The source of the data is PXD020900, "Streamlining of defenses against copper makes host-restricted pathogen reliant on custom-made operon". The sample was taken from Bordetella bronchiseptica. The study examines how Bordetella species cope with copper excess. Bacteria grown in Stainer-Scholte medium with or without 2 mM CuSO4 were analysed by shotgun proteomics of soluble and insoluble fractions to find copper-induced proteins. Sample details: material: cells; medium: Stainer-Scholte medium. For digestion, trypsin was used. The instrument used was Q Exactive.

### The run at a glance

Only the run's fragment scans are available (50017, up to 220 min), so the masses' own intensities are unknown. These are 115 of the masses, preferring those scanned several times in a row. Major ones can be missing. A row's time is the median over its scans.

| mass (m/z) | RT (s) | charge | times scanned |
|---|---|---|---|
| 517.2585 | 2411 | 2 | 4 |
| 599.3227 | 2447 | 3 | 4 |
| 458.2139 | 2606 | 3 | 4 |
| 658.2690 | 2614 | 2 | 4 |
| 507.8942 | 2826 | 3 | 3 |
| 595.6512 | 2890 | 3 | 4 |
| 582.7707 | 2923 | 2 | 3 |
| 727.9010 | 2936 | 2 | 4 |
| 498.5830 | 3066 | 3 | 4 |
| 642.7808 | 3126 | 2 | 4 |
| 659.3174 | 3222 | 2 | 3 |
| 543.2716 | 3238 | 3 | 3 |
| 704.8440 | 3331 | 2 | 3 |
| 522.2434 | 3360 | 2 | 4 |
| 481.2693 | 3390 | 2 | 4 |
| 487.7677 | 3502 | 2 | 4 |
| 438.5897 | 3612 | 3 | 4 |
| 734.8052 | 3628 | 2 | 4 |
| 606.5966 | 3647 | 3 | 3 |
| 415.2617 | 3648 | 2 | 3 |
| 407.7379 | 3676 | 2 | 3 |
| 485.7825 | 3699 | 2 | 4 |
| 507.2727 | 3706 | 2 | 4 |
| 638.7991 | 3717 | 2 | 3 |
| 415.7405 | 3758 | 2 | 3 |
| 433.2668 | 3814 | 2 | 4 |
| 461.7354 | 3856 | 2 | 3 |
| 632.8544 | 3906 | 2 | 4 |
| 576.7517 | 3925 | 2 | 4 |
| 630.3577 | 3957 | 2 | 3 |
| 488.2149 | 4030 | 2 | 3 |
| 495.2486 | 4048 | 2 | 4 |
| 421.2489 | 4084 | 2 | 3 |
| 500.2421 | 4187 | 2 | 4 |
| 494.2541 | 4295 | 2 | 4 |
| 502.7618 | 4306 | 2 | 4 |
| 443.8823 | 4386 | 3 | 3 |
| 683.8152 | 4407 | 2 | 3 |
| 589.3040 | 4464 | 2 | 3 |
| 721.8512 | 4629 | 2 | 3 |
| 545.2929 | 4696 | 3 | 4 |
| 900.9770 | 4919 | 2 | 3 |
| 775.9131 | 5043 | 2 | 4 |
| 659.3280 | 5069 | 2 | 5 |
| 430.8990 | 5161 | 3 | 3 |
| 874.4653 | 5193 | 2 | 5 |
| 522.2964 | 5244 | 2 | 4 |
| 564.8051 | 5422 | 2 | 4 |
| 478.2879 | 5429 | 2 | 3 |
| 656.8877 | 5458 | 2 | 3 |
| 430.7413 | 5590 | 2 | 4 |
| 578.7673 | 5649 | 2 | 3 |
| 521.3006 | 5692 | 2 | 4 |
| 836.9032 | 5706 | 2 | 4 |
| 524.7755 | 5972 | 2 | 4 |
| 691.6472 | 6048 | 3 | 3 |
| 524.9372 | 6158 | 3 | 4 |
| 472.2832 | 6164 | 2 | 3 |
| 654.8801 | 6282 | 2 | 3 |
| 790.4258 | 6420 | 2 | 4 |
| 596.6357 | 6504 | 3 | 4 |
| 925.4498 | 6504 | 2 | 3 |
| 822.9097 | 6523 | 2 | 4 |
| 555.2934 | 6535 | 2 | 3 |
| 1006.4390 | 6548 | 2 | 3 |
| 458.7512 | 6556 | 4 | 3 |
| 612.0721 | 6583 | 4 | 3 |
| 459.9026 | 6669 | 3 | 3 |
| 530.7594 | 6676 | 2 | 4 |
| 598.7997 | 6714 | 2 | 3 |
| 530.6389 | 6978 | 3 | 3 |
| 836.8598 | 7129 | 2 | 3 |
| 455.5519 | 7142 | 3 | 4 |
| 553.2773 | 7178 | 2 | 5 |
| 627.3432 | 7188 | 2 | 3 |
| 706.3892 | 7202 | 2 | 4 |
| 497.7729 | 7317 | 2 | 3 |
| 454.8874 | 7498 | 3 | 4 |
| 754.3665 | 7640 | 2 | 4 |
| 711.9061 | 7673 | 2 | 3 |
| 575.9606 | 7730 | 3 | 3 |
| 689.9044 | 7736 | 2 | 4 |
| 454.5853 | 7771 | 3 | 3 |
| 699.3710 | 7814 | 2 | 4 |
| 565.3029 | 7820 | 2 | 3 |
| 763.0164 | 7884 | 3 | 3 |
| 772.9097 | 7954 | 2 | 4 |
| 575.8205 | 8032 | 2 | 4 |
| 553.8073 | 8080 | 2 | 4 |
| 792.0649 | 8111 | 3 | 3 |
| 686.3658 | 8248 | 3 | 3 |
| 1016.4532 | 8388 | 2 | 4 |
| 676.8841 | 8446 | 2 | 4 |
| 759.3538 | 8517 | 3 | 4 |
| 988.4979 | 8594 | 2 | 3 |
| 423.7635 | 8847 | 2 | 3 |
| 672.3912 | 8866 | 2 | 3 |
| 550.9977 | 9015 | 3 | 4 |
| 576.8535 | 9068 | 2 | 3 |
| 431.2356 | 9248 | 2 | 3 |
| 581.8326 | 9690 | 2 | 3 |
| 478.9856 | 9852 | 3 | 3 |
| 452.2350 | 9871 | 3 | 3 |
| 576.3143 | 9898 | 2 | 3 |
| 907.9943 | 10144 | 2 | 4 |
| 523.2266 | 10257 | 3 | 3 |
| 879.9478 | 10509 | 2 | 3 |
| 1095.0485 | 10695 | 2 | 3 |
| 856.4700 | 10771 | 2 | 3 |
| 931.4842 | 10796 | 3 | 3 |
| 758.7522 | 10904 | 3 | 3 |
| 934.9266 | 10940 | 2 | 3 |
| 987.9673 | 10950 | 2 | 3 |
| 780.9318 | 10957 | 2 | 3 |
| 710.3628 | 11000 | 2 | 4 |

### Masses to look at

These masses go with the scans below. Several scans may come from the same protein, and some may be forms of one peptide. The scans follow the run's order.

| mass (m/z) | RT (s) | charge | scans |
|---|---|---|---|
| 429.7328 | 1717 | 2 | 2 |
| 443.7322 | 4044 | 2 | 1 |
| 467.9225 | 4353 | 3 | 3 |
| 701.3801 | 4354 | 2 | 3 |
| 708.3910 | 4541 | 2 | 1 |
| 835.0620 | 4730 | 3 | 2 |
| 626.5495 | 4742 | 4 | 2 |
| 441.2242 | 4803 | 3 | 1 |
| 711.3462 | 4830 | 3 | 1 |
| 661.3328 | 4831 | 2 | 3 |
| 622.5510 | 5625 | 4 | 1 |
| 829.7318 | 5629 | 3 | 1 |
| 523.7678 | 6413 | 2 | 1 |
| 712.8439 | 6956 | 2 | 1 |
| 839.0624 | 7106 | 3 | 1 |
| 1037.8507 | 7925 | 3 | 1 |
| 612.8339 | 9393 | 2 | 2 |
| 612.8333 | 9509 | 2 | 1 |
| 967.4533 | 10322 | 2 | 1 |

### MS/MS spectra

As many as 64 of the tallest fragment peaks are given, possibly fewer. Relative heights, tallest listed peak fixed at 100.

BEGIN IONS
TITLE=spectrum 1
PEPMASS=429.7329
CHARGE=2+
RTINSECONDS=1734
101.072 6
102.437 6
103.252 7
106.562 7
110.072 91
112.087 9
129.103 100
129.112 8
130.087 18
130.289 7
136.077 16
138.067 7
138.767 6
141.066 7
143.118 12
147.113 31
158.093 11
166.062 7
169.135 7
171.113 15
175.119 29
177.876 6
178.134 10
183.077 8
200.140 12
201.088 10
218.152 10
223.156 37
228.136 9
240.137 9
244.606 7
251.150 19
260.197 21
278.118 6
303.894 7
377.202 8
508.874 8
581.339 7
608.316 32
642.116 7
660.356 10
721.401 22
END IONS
Proposed sequence: HINYGVR
How sure: 0.85
Protein: Transketolase (tktA, A0A0H3LSS7)
Fragment ions: y1 at 175.12 | y5 at 608.32 | y6 at 721.40 | b2 at 251.15 | y1-NH3 at 158.09 | a2 at 223.16 | imm. H at 110.07 | imm. R-NH3 at 112.09 | imm. R at 129.11 | imm. Y at 136.08

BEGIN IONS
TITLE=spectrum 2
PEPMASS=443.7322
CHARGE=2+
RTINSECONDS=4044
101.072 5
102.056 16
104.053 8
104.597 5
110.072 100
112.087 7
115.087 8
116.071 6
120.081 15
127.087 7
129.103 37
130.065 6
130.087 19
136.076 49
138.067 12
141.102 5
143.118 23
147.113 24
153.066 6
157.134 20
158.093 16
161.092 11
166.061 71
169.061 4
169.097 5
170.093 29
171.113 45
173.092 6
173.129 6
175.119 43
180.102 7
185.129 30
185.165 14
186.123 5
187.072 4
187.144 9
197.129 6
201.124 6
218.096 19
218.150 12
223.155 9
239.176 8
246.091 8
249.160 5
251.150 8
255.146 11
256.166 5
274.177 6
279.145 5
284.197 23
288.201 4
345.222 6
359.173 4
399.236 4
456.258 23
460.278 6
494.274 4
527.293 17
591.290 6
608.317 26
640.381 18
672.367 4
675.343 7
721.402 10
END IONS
Compared with scan 1, this peptide measures about 28.00 Da heavier. Shared peaks include that scan's y1, y5 and y6. Shifted by that mass: that scan's b2 to 279.15.
Proposed sequence: [+27.9949]-HINYGVR
How sure: 0.85
Protein: Transketolase (tktA, A0A0H3LSS7)
Fragment ions: y1 at 175.12 | y4 at 494.27 | y5 at 608.32 | y6 at 721.40 | b1 at 166.06 | b2 at 279.15 | y1-NH3 at 158.09 | y5-NH3 at 591.29 | a1 at 138.07 | a2 at 251.15 | imm. H at 110.07 | imm. R-NH3 at 112.09 | imm. Y at 136.08

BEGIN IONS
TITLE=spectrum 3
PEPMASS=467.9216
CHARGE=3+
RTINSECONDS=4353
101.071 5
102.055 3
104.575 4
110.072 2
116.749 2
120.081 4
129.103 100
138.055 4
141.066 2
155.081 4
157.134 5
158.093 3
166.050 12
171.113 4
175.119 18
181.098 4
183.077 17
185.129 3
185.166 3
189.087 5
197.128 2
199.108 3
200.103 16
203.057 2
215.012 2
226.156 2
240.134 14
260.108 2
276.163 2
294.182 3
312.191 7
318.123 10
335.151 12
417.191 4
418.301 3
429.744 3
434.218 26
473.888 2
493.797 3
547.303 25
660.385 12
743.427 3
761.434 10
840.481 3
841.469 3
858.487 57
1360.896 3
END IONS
Proposed sequence: AQSEKPTLIVC[+57.0215]R
How sure: 0.99
Protein: Transketolase (tktA, A0A0H3LSS7)
Fragment ions: y1 at 175.12 | y2 at 335.15 | y3 at 434.22 | y4 at 547.30 | y5 at 660.39 | y6 at 761.43 | y7 at 858.49 | y7^2 at 429.74 | y8^2 at 493.80 | b2 at 200.10 | y1-NH3 at 158.09 | y2-NH3 at 318.12 | y3-NH3 at 417.19 | y6-H2O at 743.43 | y7-H2O at 840.48 | b2-NH3 at 183.08 | internal-PT-CO at 171.11 | internal-PT-H2O at 181.10 | internal-PT at 199.11 | internal-KP at 226.16 | internal-VC[+57.0215] at 260.11 | internal-PTL-H2O at 294.18 | internal-PTL at 312.19 | imm. Q at 101.07 | imm. E at 102.06

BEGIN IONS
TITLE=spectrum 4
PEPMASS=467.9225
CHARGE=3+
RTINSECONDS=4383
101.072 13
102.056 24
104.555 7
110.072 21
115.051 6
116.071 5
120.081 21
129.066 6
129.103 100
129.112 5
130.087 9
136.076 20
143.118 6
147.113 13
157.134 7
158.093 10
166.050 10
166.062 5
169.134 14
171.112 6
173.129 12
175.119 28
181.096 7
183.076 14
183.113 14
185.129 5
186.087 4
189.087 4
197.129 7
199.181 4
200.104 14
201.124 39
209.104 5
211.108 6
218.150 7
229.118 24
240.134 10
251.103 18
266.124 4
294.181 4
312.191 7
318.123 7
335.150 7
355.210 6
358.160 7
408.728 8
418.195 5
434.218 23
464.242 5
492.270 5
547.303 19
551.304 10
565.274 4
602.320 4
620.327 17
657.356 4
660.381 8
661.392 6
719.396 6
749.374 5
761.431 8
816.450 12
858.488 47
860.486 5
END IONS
The same precursor as scan 3. Shared peaks include that scan's b2, y1, y2, y3, y4, y5, y6 and y7.
Proposed sequence: AQSEKPTLIVC[+57.0215]R
How sure: 0.99
Protein: Transketolase (tktA, A0A0H3LSS7)
Fragment ions: y1 at 175.12 | y2 at 335.15 | y3 at 434.22 | y4 at 547.30 | y5 at 660.38 | y6 at 761.43 | y7 at 858.49 | b2 at 200.10 | y1-NH3 at 158.09 | y2-NH3 at 318.12 | b2-NH3 at 183.08 | internal-PTL-H2O at 294.18 | internal-PTL at 312.19 | imm. Q at 101.07 | imm. E at 102.06 | imm. R at 129.11

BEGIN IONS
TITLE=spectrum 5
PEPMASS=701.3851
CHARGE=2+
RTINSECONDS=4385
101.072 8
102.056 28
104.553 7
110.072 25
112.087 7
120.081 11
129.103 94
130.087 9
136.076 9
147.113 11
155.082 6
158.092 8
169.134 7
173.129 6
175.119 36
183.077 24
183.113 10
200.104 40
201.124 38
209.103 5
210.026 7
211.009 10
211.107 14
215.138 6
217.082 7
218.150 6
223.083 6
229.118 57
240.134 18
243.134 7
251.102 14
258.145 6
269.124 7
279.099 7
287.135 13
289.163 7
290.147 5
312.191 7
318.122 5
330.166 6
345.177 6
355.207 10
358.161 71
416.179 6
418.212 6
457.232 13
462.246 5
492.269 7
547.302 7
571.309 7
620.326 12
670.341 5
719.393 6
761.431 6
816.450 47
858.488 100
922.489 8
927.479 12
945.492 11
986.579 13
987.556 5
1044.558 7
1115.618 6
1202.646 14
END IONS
The same neutral mass as scan 4, at another charge and at about the same time. Recurring here: that scan's b2, y1, y4, y6 and y7.
Proposed sequence: AQSEKPTLIVC[+57.0215]R
How sure: 0.90
Protein: Transketolase (tktA, A0A0H3LSS7)
Fragment ions: y1 at 175.12 | y4 at 547.30 | y6 at 761.43 | y7 at 858.49 | y8 at 986.58 | y9 at 1115.62 | y10 at 1202.65 | b2 at 200.10 | b3 at 287.14 | b4 at 416.18 | y1-NH3 at 158.09 | y2-NH3 at 318.12 | b2-NH3 at 183.08 | b3-H2O at 269.12 | internal-PTL at 312.19 | internal-SEK at 345.18 | imm. Q at 101.07 | imm. E at 102.06 | imm. R-NH3 at 112.09

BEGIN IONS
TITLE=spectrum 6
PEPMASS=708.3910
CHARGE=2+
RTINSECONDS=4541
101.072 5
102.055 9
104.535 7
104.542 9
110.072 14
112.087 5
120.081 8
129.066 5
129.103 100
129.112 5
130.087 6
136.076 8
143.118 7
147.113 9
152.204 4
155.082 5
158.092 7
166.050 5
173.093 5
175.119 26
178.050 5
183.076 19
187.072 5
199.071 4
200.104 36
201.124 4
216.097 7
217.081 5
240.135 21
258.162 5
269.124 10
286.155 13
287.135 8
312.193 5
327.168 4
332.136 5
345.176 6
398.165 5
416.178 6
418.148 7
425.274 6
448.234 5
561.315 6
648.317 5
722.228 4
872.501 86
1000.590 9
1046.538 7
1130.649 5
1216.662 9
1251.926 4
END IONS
Against scan 5, the neutral mass is about 14.01 Da heavier. The peaks in common include that scan's b2, b3, b4 and y1. Shifted by that mass: that scan's y4 to 561.32, y7 to 872.50, y8 to 1000.59, y10 to 1216.66.
Proposed sequence: AQSEKPTLIVC[+71.0371]R
How sure: 0.75
Protein: Transketolase (tktA, A0A0H3LSS7), if the peptide is right
Fragment ions: y1 at 175.12 | y3 at 448.23 | y4 at 561.32 | y7 at 872.50 | y8 at 1000.59 | y10 at 1216.66 | b2 at 200.10 | b3 at 287.14 | b4 at 416.18 | y1-NH3 at 158.09 | y2-NH3 at 332.14 | b2-NH3 at 183.08 | b3-H2O at 269.12 | b4-H2O at 398.17 | internal-SE-H2O at 199.07 | internal-QS at 216.10 | internal-SE at 217.08 | internal-PTL at 312.19 | internal-SEK-H2O at 327.17 | internal-SEK at 345.18 | internal-PTLI at 425.27 | imm. Q at 101.07 | imm. E at 102.06 | imm. R-NH3 at 112.09 | imm. R at 129.11

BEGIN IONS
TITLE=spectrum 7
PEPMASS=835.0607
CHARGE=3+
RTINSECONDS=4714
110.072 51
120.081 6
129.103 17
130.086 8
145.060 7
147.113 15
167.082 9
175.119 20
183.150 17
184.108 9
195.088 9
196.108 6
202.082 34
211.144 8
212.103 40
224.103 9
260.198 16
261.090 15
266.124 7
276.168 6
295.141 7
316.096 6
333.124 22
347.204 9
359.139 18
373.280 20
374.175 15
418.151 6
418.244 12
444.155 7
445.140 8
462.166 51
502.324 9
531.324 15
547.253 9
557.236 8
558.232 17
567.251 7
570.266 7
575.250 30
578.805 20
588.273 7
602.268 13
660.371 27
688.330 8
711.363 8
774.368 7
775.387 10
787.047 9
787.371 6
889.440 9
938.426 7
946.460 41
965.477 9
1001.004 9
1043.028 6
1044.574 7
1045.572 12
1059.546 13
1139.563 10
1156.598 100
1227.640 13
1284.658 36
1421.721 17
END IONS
Proposed sequence: GSPNM[+15.9949]AGTHNVHGAPLGNDEIAATR
How sure: 0.99
Protein: Transketolase (tktA, A0A0H3LSS7)
Fragment ions: y1 at 175.12 | y2 at 276.17 | y3 at 347.20 | y4 at 418.24 | y5 at 531.32 | y6 at 660.37 | y7 at 775.39 | y8 at 889.44 | y9 at 946.46 | y10 at 1059.55 | y11 at 1156.60 | y11^2 at 578.81 | y12 at 1227.64 | y13 at 1284.66 | y14 at 1421.72 | y14^2 at 711.36 | y19^2 at 965.48 | y20^2 at 1001.00 | y23^3 at 787.05 | b2 at 145.06 | y11-NH3 at 1139.56 | b3-H2O at 224.10 | b7-CH4SO at 567.25 | internal-PL-CO at 183.15 | internal-PN-CO at 184.11 | internal-HG at 195.09 | internal-PL at 211.14 | internal-PN at 212.10 | internal-HGA at 266.12 | internal-NM[+15.9949]A at 333.12 | internal-PNM[+15.9949] at 359.14 | imm. H at 110.07

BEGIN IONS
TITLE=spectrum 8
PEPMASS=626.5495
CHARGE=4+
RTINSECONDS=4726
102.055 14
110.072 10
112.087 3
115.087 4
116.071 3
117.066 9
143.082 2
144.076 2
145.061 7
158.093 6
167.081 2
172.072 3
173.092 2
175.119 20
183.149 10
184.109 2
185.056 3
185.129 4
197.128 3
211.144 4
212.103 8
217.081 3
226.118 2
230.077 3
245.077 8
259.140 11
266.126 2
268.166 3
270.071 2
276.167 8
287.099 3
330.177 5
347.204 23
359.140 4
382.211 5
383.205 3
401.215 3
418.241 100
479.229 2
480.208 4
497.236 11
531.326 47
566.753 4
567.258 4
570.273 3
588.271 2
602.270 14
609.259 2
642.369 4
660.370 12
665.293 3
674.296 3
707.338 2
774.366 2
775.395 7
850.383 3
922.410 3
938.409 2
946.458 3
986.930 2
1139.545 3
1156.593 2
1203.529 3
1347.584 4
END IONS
The same neutral mass as scan 7, at another charge and at about the same time. Recurring here: scan 7's y2, y3, y4, y5, y6, y7, y9 and y11.
Proposed sequence: GSPNM[+15.9949]AGTHNVHGAPLGNDEIAATR
How sure: 0.90
Protein: Transketolase (tktA, A0A0H3LSS7)
Fragment ions: y1 at 175.12 | y2 at 276.17 | y3 at 347.20 | y4 at 418.24 | y5 at 531.33 | y6 at 660.37 | y7 at 775.40 | y9 at 946.46 | y11 at 1156.59 | b2 at 145.06 | b14 at 1347.58 | b14^2 at 674.30 | b19^2 at 922.41 | b20^2 at 986.93 | y1-NH3 at 158.09 | y2-NH3 at 259.14 | y3-NH3 at 330.18 | y4-NH3 at 401.22 | b14-H2O^2 at 665.29 | a2 at 117.07 | internal-AA-CO at 115.09 | internal-AA at 143.08 | internal-GN-CO at 144.08 | internal-GN at 172.07 | internal-AT at 173.09 | internal-PL-CO at 183.15 | internal-PN-CO at 184.11 | internal-IA at 185.13 | internal-PL at 211.14 | internal-PN at 212.10 | internal-DE-CO at 217.08 | internal-GAP at 226.12 | internal-ND at 230.08 | internal-DE at 245.08 | internal-HGA at 266.13 | internal-PLG at 268.17 | internal-GND at 287.10 | internal-PNM[+15.9949] at 359.14 | internal-PLGN at 382.21 | internal-PLGND at 497.24 | imm. E at 102.06 | imm. H at 110.07 | imm. R-NH3 at 112.09

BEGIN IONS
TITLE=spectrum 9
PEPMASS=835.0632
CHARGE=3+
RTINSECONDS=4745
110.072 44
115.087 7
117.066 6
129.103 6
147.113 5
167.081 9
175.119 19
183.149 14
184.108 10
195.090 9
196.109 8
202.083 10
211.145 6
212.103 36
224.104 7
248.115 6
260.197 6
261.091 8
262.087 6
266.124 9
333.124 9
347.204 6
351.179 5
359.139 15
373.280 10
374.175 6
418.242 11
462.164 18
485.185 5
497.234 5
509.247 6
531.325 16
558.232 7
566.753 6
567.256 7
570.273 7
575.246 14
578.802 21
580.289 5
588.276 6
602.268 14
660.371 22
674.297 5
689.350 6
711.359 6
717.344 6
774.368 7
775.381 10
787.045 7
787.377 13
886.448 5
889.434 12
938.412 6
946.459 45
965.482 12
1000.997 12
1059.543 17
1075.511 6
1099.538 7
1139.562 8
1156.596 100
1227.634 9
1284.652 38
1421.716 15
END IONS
The same neutral mass as scan 8, at another charge and at about the same time. Shared peaks include that scan's b14^2, y1, y3, y4, y5, y6, y9 and y11.
Proposed sequence: GSPNM[+15.9949]AGTHNVHGAPLGNDEIAATR
How sure: 0.99
Protein: Transketolase (tktA, A0A0H3LSS7)
Fragment ions: y1 at 175.12 | y3 at 347.20 | y4 at 418.24 | y5 at 531.33 | y6 at 660.37 | y8 at 889.43 | y9 at 946.46 | y10 at 1059.54 | y11 at 1156.60 | y11^2 at 578.80 | y12 at 1227.63 | y13 at 1284.65 | y14 at 1421.72 | y14^2 at 711.36 | y17^2 at 886.45 | y19^2 at 965.48 | y20^2 at 1001.00 | y23^3 at 787.05 | b14^2 at 674.30 | y11-NH3 at 1139.56 | b3-H2O at 224.10 | b5-H2O at 485.19 | b7-CH4SO at 567.26 | a2 at 117.07 | internal-PL-CO at 183.15 | internal-PN-CO at 184.11 | internal-PL at 211.15 | internal-PN at 212.10 | internal-NM[+15.9949] at 262.09 | internal-HGA at 266.12 | internal-NM[+15.9949]A at 333.12 | internal-HNV at 351.18 | internal-PNM[+15.9949] at 359.14 | internal-PLGND at 497.23 | imm. H at 110.07 | y23^3 isotope at 787.38

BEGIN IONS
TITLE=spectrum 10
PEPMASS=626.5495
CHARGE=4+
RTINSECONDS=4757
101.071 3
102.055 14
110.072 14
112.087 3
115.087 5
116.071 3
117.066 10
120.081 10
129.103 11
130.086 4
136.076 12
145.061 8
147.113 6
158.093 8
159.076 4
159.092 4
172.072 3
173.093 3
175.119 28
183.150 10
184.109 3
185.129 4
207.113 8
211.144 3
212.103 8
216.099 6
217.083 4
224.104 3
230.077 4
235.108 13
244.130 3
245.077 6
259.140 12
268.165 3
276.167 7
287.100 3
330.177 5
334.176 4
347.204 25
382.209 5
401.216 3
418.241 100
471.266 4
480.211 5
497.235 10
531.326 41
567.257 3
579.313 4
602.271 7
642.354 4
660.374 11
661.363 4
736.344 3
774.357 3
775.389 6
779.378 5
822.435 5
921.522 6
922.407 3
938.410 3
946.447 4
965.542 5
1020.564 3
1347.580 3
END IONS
The same precursor as scan 8. The peaks in common include scan 8's y1, y2, y3, y4, y5, y6, y7 and y9.
Proposed sequence: GSPNM[+15.9949]AGTHNVHGAPLGNDEIAATR
How sure: 0.90
Protein: Transketolase (tktA, A0A0H3LSS7)
Fragment ions: y1 at 175.12 | y2 at 276.17 | y3 at 347.20 | y4 at 418.24 | y5 at 531.33 | y6 at 660.37 | y7 at 775.39 | y9 at 946.45 | b2 at 145.06 | b14 at 1347.58 | b16^2 at 779.38 | b19^2 at 922.41 | y1-NH3 at 158.09 | y2-NH3 at 259.14 | y3-NH3 at 330.18 | y4-NH3 at 401.22 | y6-H2O at 642.35 | b3-H2O at 224.10 | b7-CH4SO at 567.26 | a2 at 117.07 | internal-GT at 159.08 | internal-GN at 172.07 | internal-AT at 173.09 | internal-PL-CO at 183.15 | internal-PN-CO at 184.11 | internal-IA at 185.13 | internal-PL at 211.14 | internal-PN at 212.10 | internal-DE-CO at 217.08 | internal-ND at 230.08 | internal-AAT at 244.13 | internal-DE at 245.08 | internal-PLG at 268.17 | internal-GND at 287.10 | internal-PLGN at 382.21 | internal-PLGND at 497.24 | imm. E at 102.06 | imm. H at 110.07 | imm. R-NH3 at 112.09

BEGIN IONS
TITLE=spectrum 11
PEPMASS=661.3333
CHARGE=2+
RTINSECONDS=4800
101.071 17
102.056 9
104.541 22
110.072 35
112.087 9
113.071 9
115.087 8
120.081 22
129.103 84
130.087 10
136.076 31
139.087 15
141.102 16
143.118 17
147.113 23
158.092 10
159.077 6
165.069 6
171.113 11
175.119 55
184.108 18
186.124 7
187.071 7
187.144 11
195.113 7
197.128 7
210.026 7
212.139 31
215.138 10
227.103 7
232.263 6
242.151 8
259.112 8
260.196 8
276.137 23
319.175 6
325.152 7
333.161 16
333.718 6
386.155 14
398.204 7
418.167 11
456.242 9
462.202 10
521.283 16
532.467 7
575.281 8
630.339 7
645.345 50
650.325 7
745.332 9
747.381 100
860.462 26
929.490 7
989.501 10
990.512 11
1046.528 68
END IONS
Proposed sequence: M[+15.9949]KGELPEGFAAR
How sure: 0.99
Protein: Transketolase (tktA, A0A0H3LSS7)
Fragment ions: y1 at 175.12 | y5 at 521.28 | y6 at 650.33 | y7 at 747.38 | y8 at 860.46 | y9 at 989.50 | y10 at 1046.53 | b2 at 276.14 | b3 at 333.16 | b4 at 462.20 | b5 at 575.28 | y1-NH3 at 158.09 | b2-CH4SO at 212.14 | b2-NH3 at 259.11 | b4-CH4SO at 398.20 | imm. E at 102.06 | imm. R-NH3 at 112.09 | imm. F at 120.08 | y9 isotope at 990.51

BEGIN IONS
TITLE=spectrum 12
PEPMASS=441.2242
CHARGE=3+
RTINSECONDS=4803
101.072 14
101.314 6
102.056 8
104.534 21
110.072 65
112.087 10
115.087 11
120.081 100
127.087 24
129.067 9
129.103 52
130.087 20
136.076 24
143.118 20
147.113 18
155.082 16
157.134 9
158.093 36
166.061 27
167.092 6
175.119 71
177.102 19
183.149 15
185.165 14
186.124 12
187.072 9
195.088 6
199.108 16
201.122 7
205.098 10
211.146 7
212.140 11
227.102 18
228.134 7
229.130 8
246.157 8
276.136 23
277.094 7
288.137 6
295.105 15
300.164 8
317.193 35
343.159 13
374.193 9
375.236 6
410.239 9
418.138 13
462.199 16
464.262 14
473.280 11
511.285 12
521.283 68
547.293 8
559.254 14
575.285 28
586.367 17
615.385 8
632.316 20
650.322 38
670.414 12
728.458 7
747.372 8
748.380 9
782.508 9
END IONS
Same neutral mass as scan 11, in a different charge state and at about the same time. The peaks in common include that scan's b2, b4, b5, y1, y5, y6 and y7.
Proposed sequence: M[+15.9949]KGELPEGFAAR
How sure: 0.98
Protein: Transketolase (tktA, A0A0H3LSS7)
Fragment ions: y1 at 175.12 | y2 at 246.16 | y3 at 317.19 | y4 at 464.26 | y5 at 521.28 | y6 at 650.32 | y7 at 747.37 | y7^2 at 374.19 | b2 at 276.14 | b4 at 462.20 | b5 at 575.29 | y1-NH3 at 158.09 | y2-NH3 at 229.13 | y3-NH3 at 300.16 | y6-H2O at 632.32 | b2-CH4SO at 212.14 | b5-CH4SO at 511.29 | a5 at 547.29 | internal-GF-CO at 177.10 | internal-KG at 186.12 | internal-GE at 187.07 | internal-PE-CO at 199.11 | internal-GF at 205.10 | internal-PE at 227.10 | imm. E at 102.06 | imm. R-NH3 at 112.09 | imm. F at 120.08

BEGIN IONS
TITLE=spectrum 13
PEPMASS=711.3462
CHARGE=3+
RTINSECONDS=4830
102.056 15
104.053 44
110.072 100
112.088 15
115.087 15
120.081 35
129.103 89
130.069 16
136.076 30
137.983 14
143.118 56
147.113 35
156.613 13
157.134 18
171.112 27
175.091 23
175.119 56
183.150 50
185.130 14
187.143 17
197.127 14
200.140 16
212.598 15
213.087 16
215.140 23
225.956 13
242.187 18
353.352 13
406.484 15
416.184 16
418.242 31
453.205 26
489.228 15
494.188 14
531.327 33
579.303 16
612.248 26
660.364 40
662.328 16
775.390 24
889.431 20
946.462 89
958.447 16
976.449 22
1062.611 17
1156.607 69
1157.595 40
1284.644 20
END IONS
Compared with scan 7, the neutral mass is about 371.14 Da lighter. Shared peaks include that scan's y4, y5, y6, y7, y8, y9, y11 and y13.
Proposed sequence: MAGTHNVHGAPLGNDEIAATR
How sure: 0.99
Protein: Transketolase (tktA, A0A0H3LSS7)
Fragment ions: y1 at 175.12 | y4 at 418.24 | y5 at 531.33 | y6 at 660.36 | y7 at 775.39 | y8 at 889.43 | y9 at 946.46 | y11 at 1156.61 | y13 at 1284.64 | b6 at 612.25 | b9^2 at 453.21 | b10 at 976.45 | b8-NH3^2 at 416.18 | b10-H2O at 958.45 | a2 at 175.09 | internal-LG-CO at 143.12 | internal-IA-CO at 157.13 | internal-LG at 171.11 | internal-IA at 185.13 | imm. E at 102.06 | imm. M at 104.05 | imm. H at 110.07 | imm. R-NH3 at 112.09

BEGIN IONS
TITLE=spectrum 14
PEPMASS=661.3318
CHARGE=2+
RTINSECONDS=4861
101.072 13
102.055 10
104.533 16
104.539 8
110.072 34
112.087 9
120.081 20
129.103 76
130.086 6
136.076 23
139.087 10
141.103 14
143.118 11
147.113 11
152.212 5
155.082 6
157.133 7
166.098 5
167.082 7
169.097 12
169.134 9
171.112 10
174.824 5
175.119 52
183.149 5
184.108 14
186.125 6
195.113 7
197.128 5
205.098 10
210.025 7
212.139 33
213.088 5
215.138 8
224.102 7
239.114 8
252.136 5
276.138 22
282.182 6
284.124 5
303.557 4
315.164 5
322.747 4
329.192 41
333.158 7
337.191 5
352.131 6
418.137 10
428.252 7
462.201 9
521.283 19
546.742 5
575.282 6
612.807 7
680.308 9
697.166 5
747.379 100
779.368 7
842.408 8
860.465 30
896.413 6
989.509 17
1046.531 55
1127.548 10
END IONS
The same neutral mass as scan 12, in a different charge state. Shared peaks include that scan's b2, b4, b5, y1, y5 and y7.
Proposed sequence: M[+15.9949]KGELPEGFAAR
How sure: 0.99
Protein: Transketolase (tktA, A0A0H3LSS7)
Fragment ions: y1 at 175.12 | y5 at 521.28 | y7 at 747.38 | y8 at 860.47 | y9 at 989.51 | y10 at 1046.53 | b2 at 276.14 | b3 at 333.16 | b4 at 462.20 | b5 at 575.28 | b2-CH4SO at 212.14 | internal-PEG at 284.12 | internal-KGE at 315.16 | internal-KGEL at 428.25 | imm. E at 102.06 | imm. R-NH3 at 112.09 | imm. F at 120.08

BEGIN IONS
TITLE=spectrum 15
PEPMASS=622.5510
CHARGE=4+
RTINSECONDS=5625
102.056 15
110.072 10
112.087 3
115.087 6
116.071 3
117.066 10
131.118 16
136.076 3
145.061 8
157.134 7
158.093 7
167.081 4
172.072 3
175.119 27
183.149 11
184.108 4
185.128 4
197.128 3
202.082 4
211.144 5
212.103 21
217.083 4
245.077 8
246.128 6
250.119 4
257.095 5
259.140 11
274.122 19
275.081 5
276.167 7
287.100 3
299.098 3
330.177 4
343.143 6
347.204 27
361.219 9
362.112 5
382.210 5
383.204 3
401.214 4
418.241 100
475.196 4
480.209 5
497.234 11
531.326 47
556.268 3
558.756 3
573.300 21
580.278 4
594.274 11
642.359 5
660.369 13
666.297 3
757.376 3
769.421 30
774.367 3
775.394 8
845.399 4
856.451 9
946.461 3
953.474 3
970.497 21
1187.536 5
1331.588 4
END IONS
Relative to scan 7, the neutral mass is about 15.99 Da lighter. Shared peaks include that scan's y1, y2, y3, y4, y5, y6, y7 and y9.
Proposed sequence: GSPNMAGTHNVHGAPLGNDEIAATR
How sure: 0.90
Protein: Transketolase (tktA, A0A0H3LSS7)
Fragment ions: y1 at 175.12 | y2 at 276.17 | y3 at 347.20 | y4 at 418.24 | y5 at 531.33 | y6 at 660.37 | y7 at 775.39 | y9 at 946.46 | b2 at 145.06 | b14 at 1331.59 | b14^2 at 666.30 | y1-NH3 at 158.09 | y2-NH3 at 259.14 | y3-NH3 at 330.18 | y4-NH3 at 401.21 | y6-H2O at 642.36 | a2 at 117.07 | internal-IA-CO at 157.13 | internal-GN at 172.07 | internal-PL-CO at 183.15 | internal-PN-CO at 184.11 | internal-IA at 185.13 | internal-PL at 211.14 | internal-PN at 212.10 | internal-DE-CO at 217.08 | internal-DE at 245.08 | internal-GND at 287.10 | internal-PNM at 343.14 | internal-PLGN at 382.21 | internal-PLGND at 497.23 | imm. E at 102.06 | imm. H at 110.07 | imm. R-NH3 at 112.09
Probable co-eluting peptide: LC[+57.0215]NSPVPDVSR, 2+, precursor 622.31. Ions: b2 at 274.12 | y3 at 361.22 | b4 at 475.20 | y5 at 573.30 | y7 at 769.42 | y8 at 856.45 | y9 at 970.50

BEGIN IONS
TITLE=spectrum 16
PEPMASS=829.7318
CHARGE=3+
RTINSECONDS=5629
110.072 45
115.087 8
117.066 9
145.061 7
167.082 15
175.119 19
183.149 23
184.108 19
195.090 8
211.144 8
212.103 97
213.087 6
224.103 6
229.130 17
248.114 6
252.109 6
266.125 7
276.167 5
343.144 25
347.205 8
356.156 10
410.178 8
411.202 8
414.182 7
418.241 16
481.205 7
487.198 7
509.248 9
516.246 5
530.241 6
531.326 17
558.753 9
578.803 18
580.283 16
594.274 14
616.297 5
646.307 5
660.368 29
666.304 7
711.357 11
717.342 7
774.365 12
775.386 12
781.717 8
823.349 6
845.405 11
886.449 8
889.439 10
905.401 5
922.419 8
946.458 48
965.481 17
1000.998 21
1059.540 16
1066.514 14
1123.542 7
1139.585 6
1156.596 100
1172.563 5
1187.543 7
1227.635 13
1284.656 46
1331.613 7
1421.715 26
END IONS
The same neutral mass as scan 15, in a different charge state and at about the same time. Recurring here: that scan's b14^2, y1, y2, y3, y4, y5, y6 and y9.
Proposed sequence: GSPNMAGTHNVHGAPLGNDEIAATR
How sure: 0.99
Protein: Transketolase (tktA, A0A0H3LSS7)
Fragment ions: y1 at 175.12 | y2 at 276.17 | y3 at 347.21 | y4 at 418.24 | y5 at 531.33 | y6 at 660.37 | y8 at 889.44 | y9 at 946.46 | y10 at 1059.54 | y11 at 1156.60 | y11^2 at 578.80 | y12 at 1227.64 | y13 at 1284.66 | y14 at 1421.72 | y14^2 at 711.36 | y17^2 at 886.45 | y19^2 at 965.48 | y20^2 at 1001.00 | y21^2 at 1066.51 | y22^2 at 1123.54 | y23^3 at 781.72 | b2 at 145.06 | b4 at 356.16 | b5 at 487.20 | b14^2 at 666.30 | b3-H2O at 224.10 | b19-H2O^2 at 905.40 | a2 at 117.07 | internal-PL-CO at 183.15 | internal-PN-CO at 184.11 | internal-HG at 195.09 | internal-PL at 211.14 | internal-PN at 212.10 | internal-HN at 252.11 | internal-HGA at 266.13 | internal-PNM at 343.14 | internal-GTHN at 410.18 | internal-PNMA at 414.18 | imm. H at 110.07

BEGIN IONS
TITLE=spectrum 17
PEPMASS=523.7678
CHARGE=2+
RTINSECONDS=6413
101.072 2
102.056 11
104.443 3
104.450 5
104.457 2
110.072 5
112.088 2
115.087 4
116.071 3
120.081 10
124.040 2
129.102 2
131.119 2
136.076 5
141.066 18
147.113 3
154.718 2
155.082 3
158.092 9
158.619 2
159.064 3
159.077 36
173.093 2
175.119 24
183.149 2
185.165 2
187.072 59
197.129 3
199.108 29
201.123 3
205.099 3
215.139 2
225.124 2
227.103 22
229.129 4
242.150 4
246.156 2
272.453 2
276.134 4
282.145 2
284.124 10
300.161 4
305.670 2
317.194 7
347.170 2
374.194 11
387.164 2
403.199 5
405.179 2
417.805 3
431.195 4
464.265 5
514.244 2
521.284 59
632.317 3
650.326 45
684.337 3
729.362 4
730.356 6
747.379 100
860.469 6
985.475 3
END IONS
Compared with scan 14, the neutral mass is about 275.13 Da lighter. The peaks in common include scan 14's y1, y5, y7 and y8. Shifted by that mass: scan 14's b4 to 187.07 (b2 here).
Proposed sequence: GELPEGFAAR
How sure: 0.99
Protein: Transketolase (tktA, A0A0H3LSS7)
Fragment ions: y1 at 175.12 | y2 at 246.16 | y3 at 317.19 | y4 at 464.27 | y5 at 521.28 | y6 at 650.33 | y7 at 747.38 | y7^2 at 374.19 | y8 at 860.47 | b2 at 187.07 | y1-NH3 at 158.09 | y2-NH3 at 229.13 | y6-H2O at 632.32 | y7-H2O at 729.36 | y7-NH3 at 730.36 | b3-H2O at 282.15 | a2 at 159.08 | internal-PE-CO at 199.11 | internal-GF at 205.10 | internal-PE at 227.10 | internal-GFA at 276.13 | internal-PEG at 284.12 | internal-GFAA at 347.17 | internal-EGFA at 405.18 | internal-PEGF at 431.20 | imm. E at 102.06 | imm. R-NH3 at 112.09 | imm. F at 120.08

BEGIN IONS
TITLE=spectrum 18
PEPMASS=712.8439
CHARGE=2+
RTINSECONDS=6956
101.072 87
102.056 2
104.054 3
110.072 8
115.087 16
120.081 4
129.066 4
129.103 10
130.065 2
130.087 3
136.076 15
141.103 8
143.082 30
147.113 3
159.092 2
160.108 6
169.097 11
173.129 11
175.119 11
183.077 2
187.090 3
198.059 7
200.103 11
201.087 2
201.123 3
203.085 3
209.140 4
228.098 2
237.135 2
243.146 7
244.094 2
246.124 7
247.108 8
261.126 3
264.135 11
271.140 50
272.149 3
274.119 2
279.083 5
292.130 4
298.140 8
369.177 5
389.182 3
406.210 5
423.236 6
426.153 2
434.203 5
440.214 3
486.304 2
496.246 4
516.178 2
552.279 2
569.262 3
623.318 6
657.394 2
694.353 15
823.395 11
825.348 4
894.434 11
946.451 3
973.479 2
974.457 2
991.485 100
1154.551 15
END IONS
Proposed sequence: AAQYPAEAAEFTR
How sure: 0.99
Protein: Transketolase (tktA, A0A0H3LSS7)
Fragment ions: y1 at 175.12 | y3 at 423.24 | y4 at 552.28 | y5 at 623.32 | y6 at 694.35 | y7 at 823.40 | y8 at 894.43 | y9 at 991.49 | y9^2 at 496.25 | y10 at 1154.55 | b2 at 143.08 | b3 at 271.14 | b4 at 434.20 | y3-NH3 at 406.21 | y9-H2O at 973.48 | y9-NH3 at 974.46 | y10-NH3^2 at 569.26 | a2 at 115.09 | a3 at 243.15 | internal-PA-CO at 141.10 | internal-PA at 169.10 | internal-AE-H2O at 183.08 | internal-AQ at 200.10 | internal-AE at 201.09 | internal-YP at 261.13 | internal-QY-CO at 264.14 | internal-QY at 292.13 | internal-PAE at 298.14 | internal-PAEA at 369.18 | internal-QYP at 389.18 | internal-PAEAA at 440.21 | imm. Q at 101.07 | imm. E at 102.06 | imm. F at 120.08 | imm. Y at 136.08

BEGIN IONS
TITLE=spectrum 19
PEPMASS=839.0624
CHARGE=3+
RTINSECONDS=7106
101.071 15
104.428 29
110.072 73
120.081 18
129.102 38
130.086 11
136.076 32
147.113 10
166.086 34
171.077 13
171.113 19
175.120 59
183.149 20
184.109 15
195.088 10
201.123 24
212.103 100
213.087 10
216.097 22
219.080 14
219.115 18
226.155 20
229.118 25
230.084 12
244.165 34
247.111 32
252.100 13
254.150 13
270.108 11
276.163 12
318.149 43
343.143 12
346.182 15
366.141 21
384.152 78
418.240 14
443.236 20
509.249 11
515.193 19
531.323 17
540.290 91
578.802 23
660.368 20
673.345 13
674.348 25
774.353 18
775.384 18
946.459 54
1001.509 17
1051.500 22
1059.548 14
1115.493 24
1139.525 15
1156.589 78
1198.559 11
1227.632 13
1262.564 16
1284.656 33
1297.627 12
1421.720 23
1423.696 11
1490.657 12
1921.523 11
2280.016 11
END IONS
Relative to scan 15, the neutral mass is about 27.99 Da heavier. The peaks in common include scan 15's y1, y2, y4, y5, y6, y7 and y9.
Proposed sequence: [+27.9949]-GSPNMAGTHNVHGAPLGNDEIAATR
How sure: 0.90
Protein: Transketolase (tktA, A0A0H3LSS7)
Fragment ions: y1 at 175.12 | y2 at 276.16 | y4 at 418.24 | y5 at 531.32 | y6 at 660.37 | y7 at 775.38 | y9 at 946.46 | y10 at 1059.55 | y11 at 1156.59 | y11^2 at 578.80 | y12 at 1227.63 | y13 at 1284.66 | y14 at 1421.72 | b3 at 270.11 | b4 at 384.15 | b5 at 515.19 | b3-H2O at 252.10 | b4-H2O at 366.14 | internal-PNM at 343.14 | imm. H at 110.07

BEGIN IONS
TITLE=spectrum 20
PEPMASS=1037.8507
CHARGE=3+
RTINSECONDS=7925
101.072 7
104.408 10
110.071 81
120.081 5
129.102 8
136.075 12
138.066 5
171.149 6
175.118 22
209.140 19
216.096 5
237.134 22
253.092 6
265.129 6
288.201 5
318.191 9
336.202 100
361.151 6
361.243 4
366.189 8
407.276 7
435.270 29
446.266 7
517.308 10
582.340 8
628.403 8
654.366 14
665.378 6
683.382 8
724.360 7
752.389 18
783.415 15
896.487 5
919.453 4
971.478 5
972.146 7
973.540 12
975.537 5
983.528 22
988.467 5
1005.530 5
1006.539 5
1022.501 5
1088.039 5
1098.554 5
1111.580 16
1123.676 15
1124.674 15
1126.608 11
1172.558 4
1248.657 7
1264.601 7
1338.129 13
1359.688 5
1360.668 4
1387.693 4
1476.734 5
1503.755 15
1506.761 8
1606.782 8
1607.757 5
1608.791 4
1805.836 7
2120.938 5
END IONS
Proposed sequence: VVHVFTHDSIGLGEDGPTHQSIEHAASLR selected as M+2
How sure: 0.99
Protein: Transketolase (tktA, A0A0H3LSS7)
Fragment ions: y1 at 175.12 | y2 at 288.20 | y4 at 446.27 | y5 at 517.31 | y6 at 654.37 | y7 at 783.42 | y8 at 896.49 | y9 at 983.53 | y10 at 1111.58 | y11 at 1248.66 | y14 at 1503.76 | y14^2 at 752.39 | y21^2 at 1088.04 | y24^2 at 1264.60 | y25^2 at 1338.13 | y26^2 at 1387.69 | b3 at 336.20 | b4 at 435.27 | b5 at 582.34 | b6 at 683.38 | b9 at 1022.50 | b15 at 1606.78 | b3-H2O at 318.19 | b6-H2O at 665.38 | a2 at 171.15 | a4 at 407.28 | internal-VH-CO at 209.14 | internal-QS at 216.10 | internal-VH at 237.13 | internal-HD at 253.09 | imm. Q at 101.07 | imm. H at 110.07 | imm. F at 120.08

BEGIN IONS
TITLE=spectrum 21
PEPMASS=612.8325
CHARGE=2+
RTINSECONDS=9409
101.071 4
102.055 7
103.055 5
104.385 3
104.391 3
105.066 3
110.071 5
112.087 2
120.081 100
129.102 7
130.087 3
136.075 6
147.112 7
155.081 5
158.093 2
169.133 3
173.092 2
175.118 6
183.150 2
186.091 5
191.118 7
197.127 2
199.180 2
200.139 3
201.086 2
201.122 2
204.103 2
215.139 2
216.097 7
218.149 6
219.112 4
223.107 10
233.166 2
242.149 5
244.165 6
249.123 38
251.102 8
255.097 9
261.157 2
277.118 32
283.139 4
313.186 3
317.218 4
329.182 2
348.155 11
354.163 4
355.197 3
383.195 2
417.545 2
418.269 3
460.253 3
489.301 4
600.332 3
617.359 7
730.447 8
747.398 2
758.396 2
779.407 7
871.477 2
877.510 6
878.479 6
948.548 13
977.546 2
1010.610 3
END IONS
Proposed sequence: FEAFLQATVAK
How sure: 0.99
Protein: Transketolase (tktA, A0A0H3LSS7)
Fragment ions: y1 at 147.11 | y2 at 218.15 | y3 at 317.22 | y4 at 418.27 | y5 at 489.30 | y6 at 617.36 | y7 at 730.45 | y8 at 877.51 | y9 at 948.55 | b2 at 277.12 | b3 at 348.16 | y1-H2O at 129.10 | y1-NH3 at 130.09 | y2-H2O at 200.14 | y2-NH3 at 201.12 | y6-NH3 at 600.33 | a2 at 249.12 | internal-AT-H2O at 155.08 | internal-AT at 173.09 | internal-AF-CO at 191.12 | internal-EA at 201.09 | internal-AF at 219.11 | internal-FL-CO at 233.17 | internal-LQ at 242.15 | internal-FL at 261.16 | internal-LQA at 313.19 | internal-AFLQ at 460.25 | imm. Q at 101.07 | imm. E at 102.06 | imm. F at 120.08

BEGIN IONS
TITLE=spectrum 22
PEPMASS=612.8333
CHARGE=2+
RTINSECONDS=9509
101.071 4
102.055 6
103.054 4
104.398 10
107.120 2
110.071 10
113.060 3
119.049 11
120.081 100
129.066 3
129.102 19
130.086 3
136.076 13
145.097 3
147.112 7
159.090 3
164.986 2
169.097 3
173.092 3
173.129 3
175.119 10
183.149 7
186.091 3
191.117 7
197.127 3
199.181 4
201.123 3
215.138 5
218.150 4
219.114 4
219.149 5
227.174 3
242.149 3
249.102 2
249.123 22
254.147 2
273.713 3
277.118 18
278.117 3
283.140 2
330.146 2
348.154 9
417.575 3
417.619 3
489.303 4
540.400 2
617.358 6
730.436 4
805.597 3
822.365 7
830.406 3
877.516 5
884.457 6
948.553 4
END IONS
Same precursor as scan 21, but 2 min later. Recurring here: scan 21's b3, y1, y2, y5, y6, y7, y8 and y9.
Proposed sequence: FEAFLQATVAK
How sure: 0.99
Protein: Transketolase (tktA, A0A0H3LSS7)
Fragment ions: y1 at 147.11 | y2 at 218.15 | y5 at 489.30 | y6 at 617.36 | y7 at 730.44 | y8 at 877.52 | y9 at 948.55 | b2 at 277.12 | b3 at 348.15 | y1-H2O at 129.10 | y1-NH3 at 130.09 | y2-NH3 at 201.12 | b3-H2O at 330.15 | a2 at 249.12 | internal-AT-CO at 145.10 | internal-AT at 173.09 | internal-AF-CO at 191.12 | internal-AF at 219.11 | internal-LQ at 242.15 | imm. Q at 101.07 | imm. E at 102.06 | imm. F at 120.08

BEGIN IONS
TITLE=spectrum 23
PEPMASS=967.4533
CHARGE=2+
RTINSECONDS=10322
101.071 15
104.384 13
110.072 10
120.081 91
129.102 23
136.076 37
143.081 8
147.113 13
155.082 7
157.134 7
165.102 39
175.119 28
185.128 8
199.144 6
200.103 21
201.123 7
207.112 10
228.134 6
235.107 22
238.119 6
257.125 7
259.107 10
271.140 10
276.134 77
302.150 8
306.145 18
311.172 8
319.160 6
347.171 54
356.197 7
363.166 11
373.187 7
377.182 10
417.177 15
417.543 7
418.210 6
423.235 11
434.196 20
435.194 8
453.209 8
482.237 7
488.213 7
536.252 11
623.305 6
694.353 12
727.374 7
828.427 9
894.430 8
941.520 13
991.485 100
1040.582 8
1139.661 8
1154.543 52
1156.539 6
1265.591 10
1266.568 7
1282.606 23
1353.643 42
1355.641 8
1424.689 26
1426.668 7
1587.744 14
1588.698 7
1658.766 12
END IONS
Compared with scan 18, the neutral mass is about 509.22 Da heavier. The peaks in common include scan 18's y1, y3, y6, y8, y9 and y10.
Proposed sequence: FQAYAAQYPAEAAEFTR
How sure: 0.99
Protein: Transketolase (tktA, A0A0H3LSS7)
Fragment ions: y1 at 175.12 | y3 at 423.24 | y6 at 694.35 | y8 at 894.43 | y9 at 991.49 | y10 at 1154.54 | y11 at 1282.61 | y12 at 1353.64 | y13 at 1424.69 | y14 at 1587.74 | b2 at 276.13 | b3 at 347.17 | y11-NH3 at 1265.59 | b2-NH3 at 259.11 | internal-AA at 143.08 | internal-QA at 200.10 | internal-AY-CO at 207.11 | internal-AY at 235.11 | internal-AAQ at 271.14 | internal-AYA at 306.15 | internal-QAY at 363.17 | internal-AYAA at 377.18 | imm. Q at 101.07 | imm. F at 120.08 | imm. Y at 136.08

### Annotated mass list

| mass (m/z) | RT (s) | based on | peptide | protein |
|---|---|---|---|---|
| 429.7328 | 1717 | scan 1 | HINYGVR | tktA |
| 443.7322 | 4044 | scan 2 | [+27.9949]-HINYGVR | tktA |
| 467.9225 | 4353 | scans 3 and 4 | AQSEKPTLIVC[+57.0215]R | tktA |
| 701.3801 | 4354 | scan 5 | AQSEKPTLIVC[+57.0215]R | tktA |
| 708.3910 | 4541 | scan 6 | AQSEKPTLIVC[+71.0371]R (uncertain) | tktA, if the peptide is right |
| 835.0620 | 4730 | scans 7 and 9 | GSPNM[+15.9949]AGTHNVHGAPLGNDEIAATR | tktA |
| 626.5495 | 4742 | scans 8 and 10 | GSPNM[+15.9949]AGTHNVHGAPLGNDEIAATR | tktA |
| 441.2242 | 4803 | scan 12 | M[+15.9949]KGELPEGFAAR | tktA |
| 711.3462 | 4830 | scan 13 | MAGTHNVHGAPLGNDEIAATR | tktA |
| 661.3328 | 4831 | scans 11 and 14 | M[+15.9949]KGELPEGFAAR | tktA |
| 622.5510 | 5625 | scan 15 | GSPNMAGTHNVHGAPLGNDEIAATR | tktA |
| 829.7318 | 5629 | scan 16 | GSPNMAGTHNVHGAPLGNDEIAATR | tktA |
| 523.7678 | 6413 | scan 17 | GELPEGFAAR | tktA |
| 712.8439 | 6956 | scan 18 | AAQYPAEAAEFTR | tktA |
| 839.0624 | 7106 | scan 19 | [+27.9949]-GSPNMAGTHNVHGAPLGNDEIAATR | tktA |
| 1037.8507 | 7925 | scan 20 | VVHVFTHDSIGLGEDGPTHQSIEHAASLR selected as M+2 | tktA |
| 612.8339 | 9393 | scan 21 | FEAFLQATVAK | tktA |
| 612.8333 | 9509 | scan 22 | FEAFLQATVAK | tktA |
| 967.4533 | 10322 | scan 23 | FQAYAAQYPAEAAEFTR | tktA |

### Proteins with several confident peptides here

- Scans 1, 2, 3, 4, 5, 7, 8, 9, 10, 11, 12, 13, 14, 15, 16, 17, 18, 19, 20, 21, 22 and 23: 10 peptides of Transketolase (tktA, A0A0H3LSS7). These scans cover residues 237-248, 254-278, 315-331, 333-355, 412-418 and 463-491 of its 678 residues. Scan 6 may belong here too.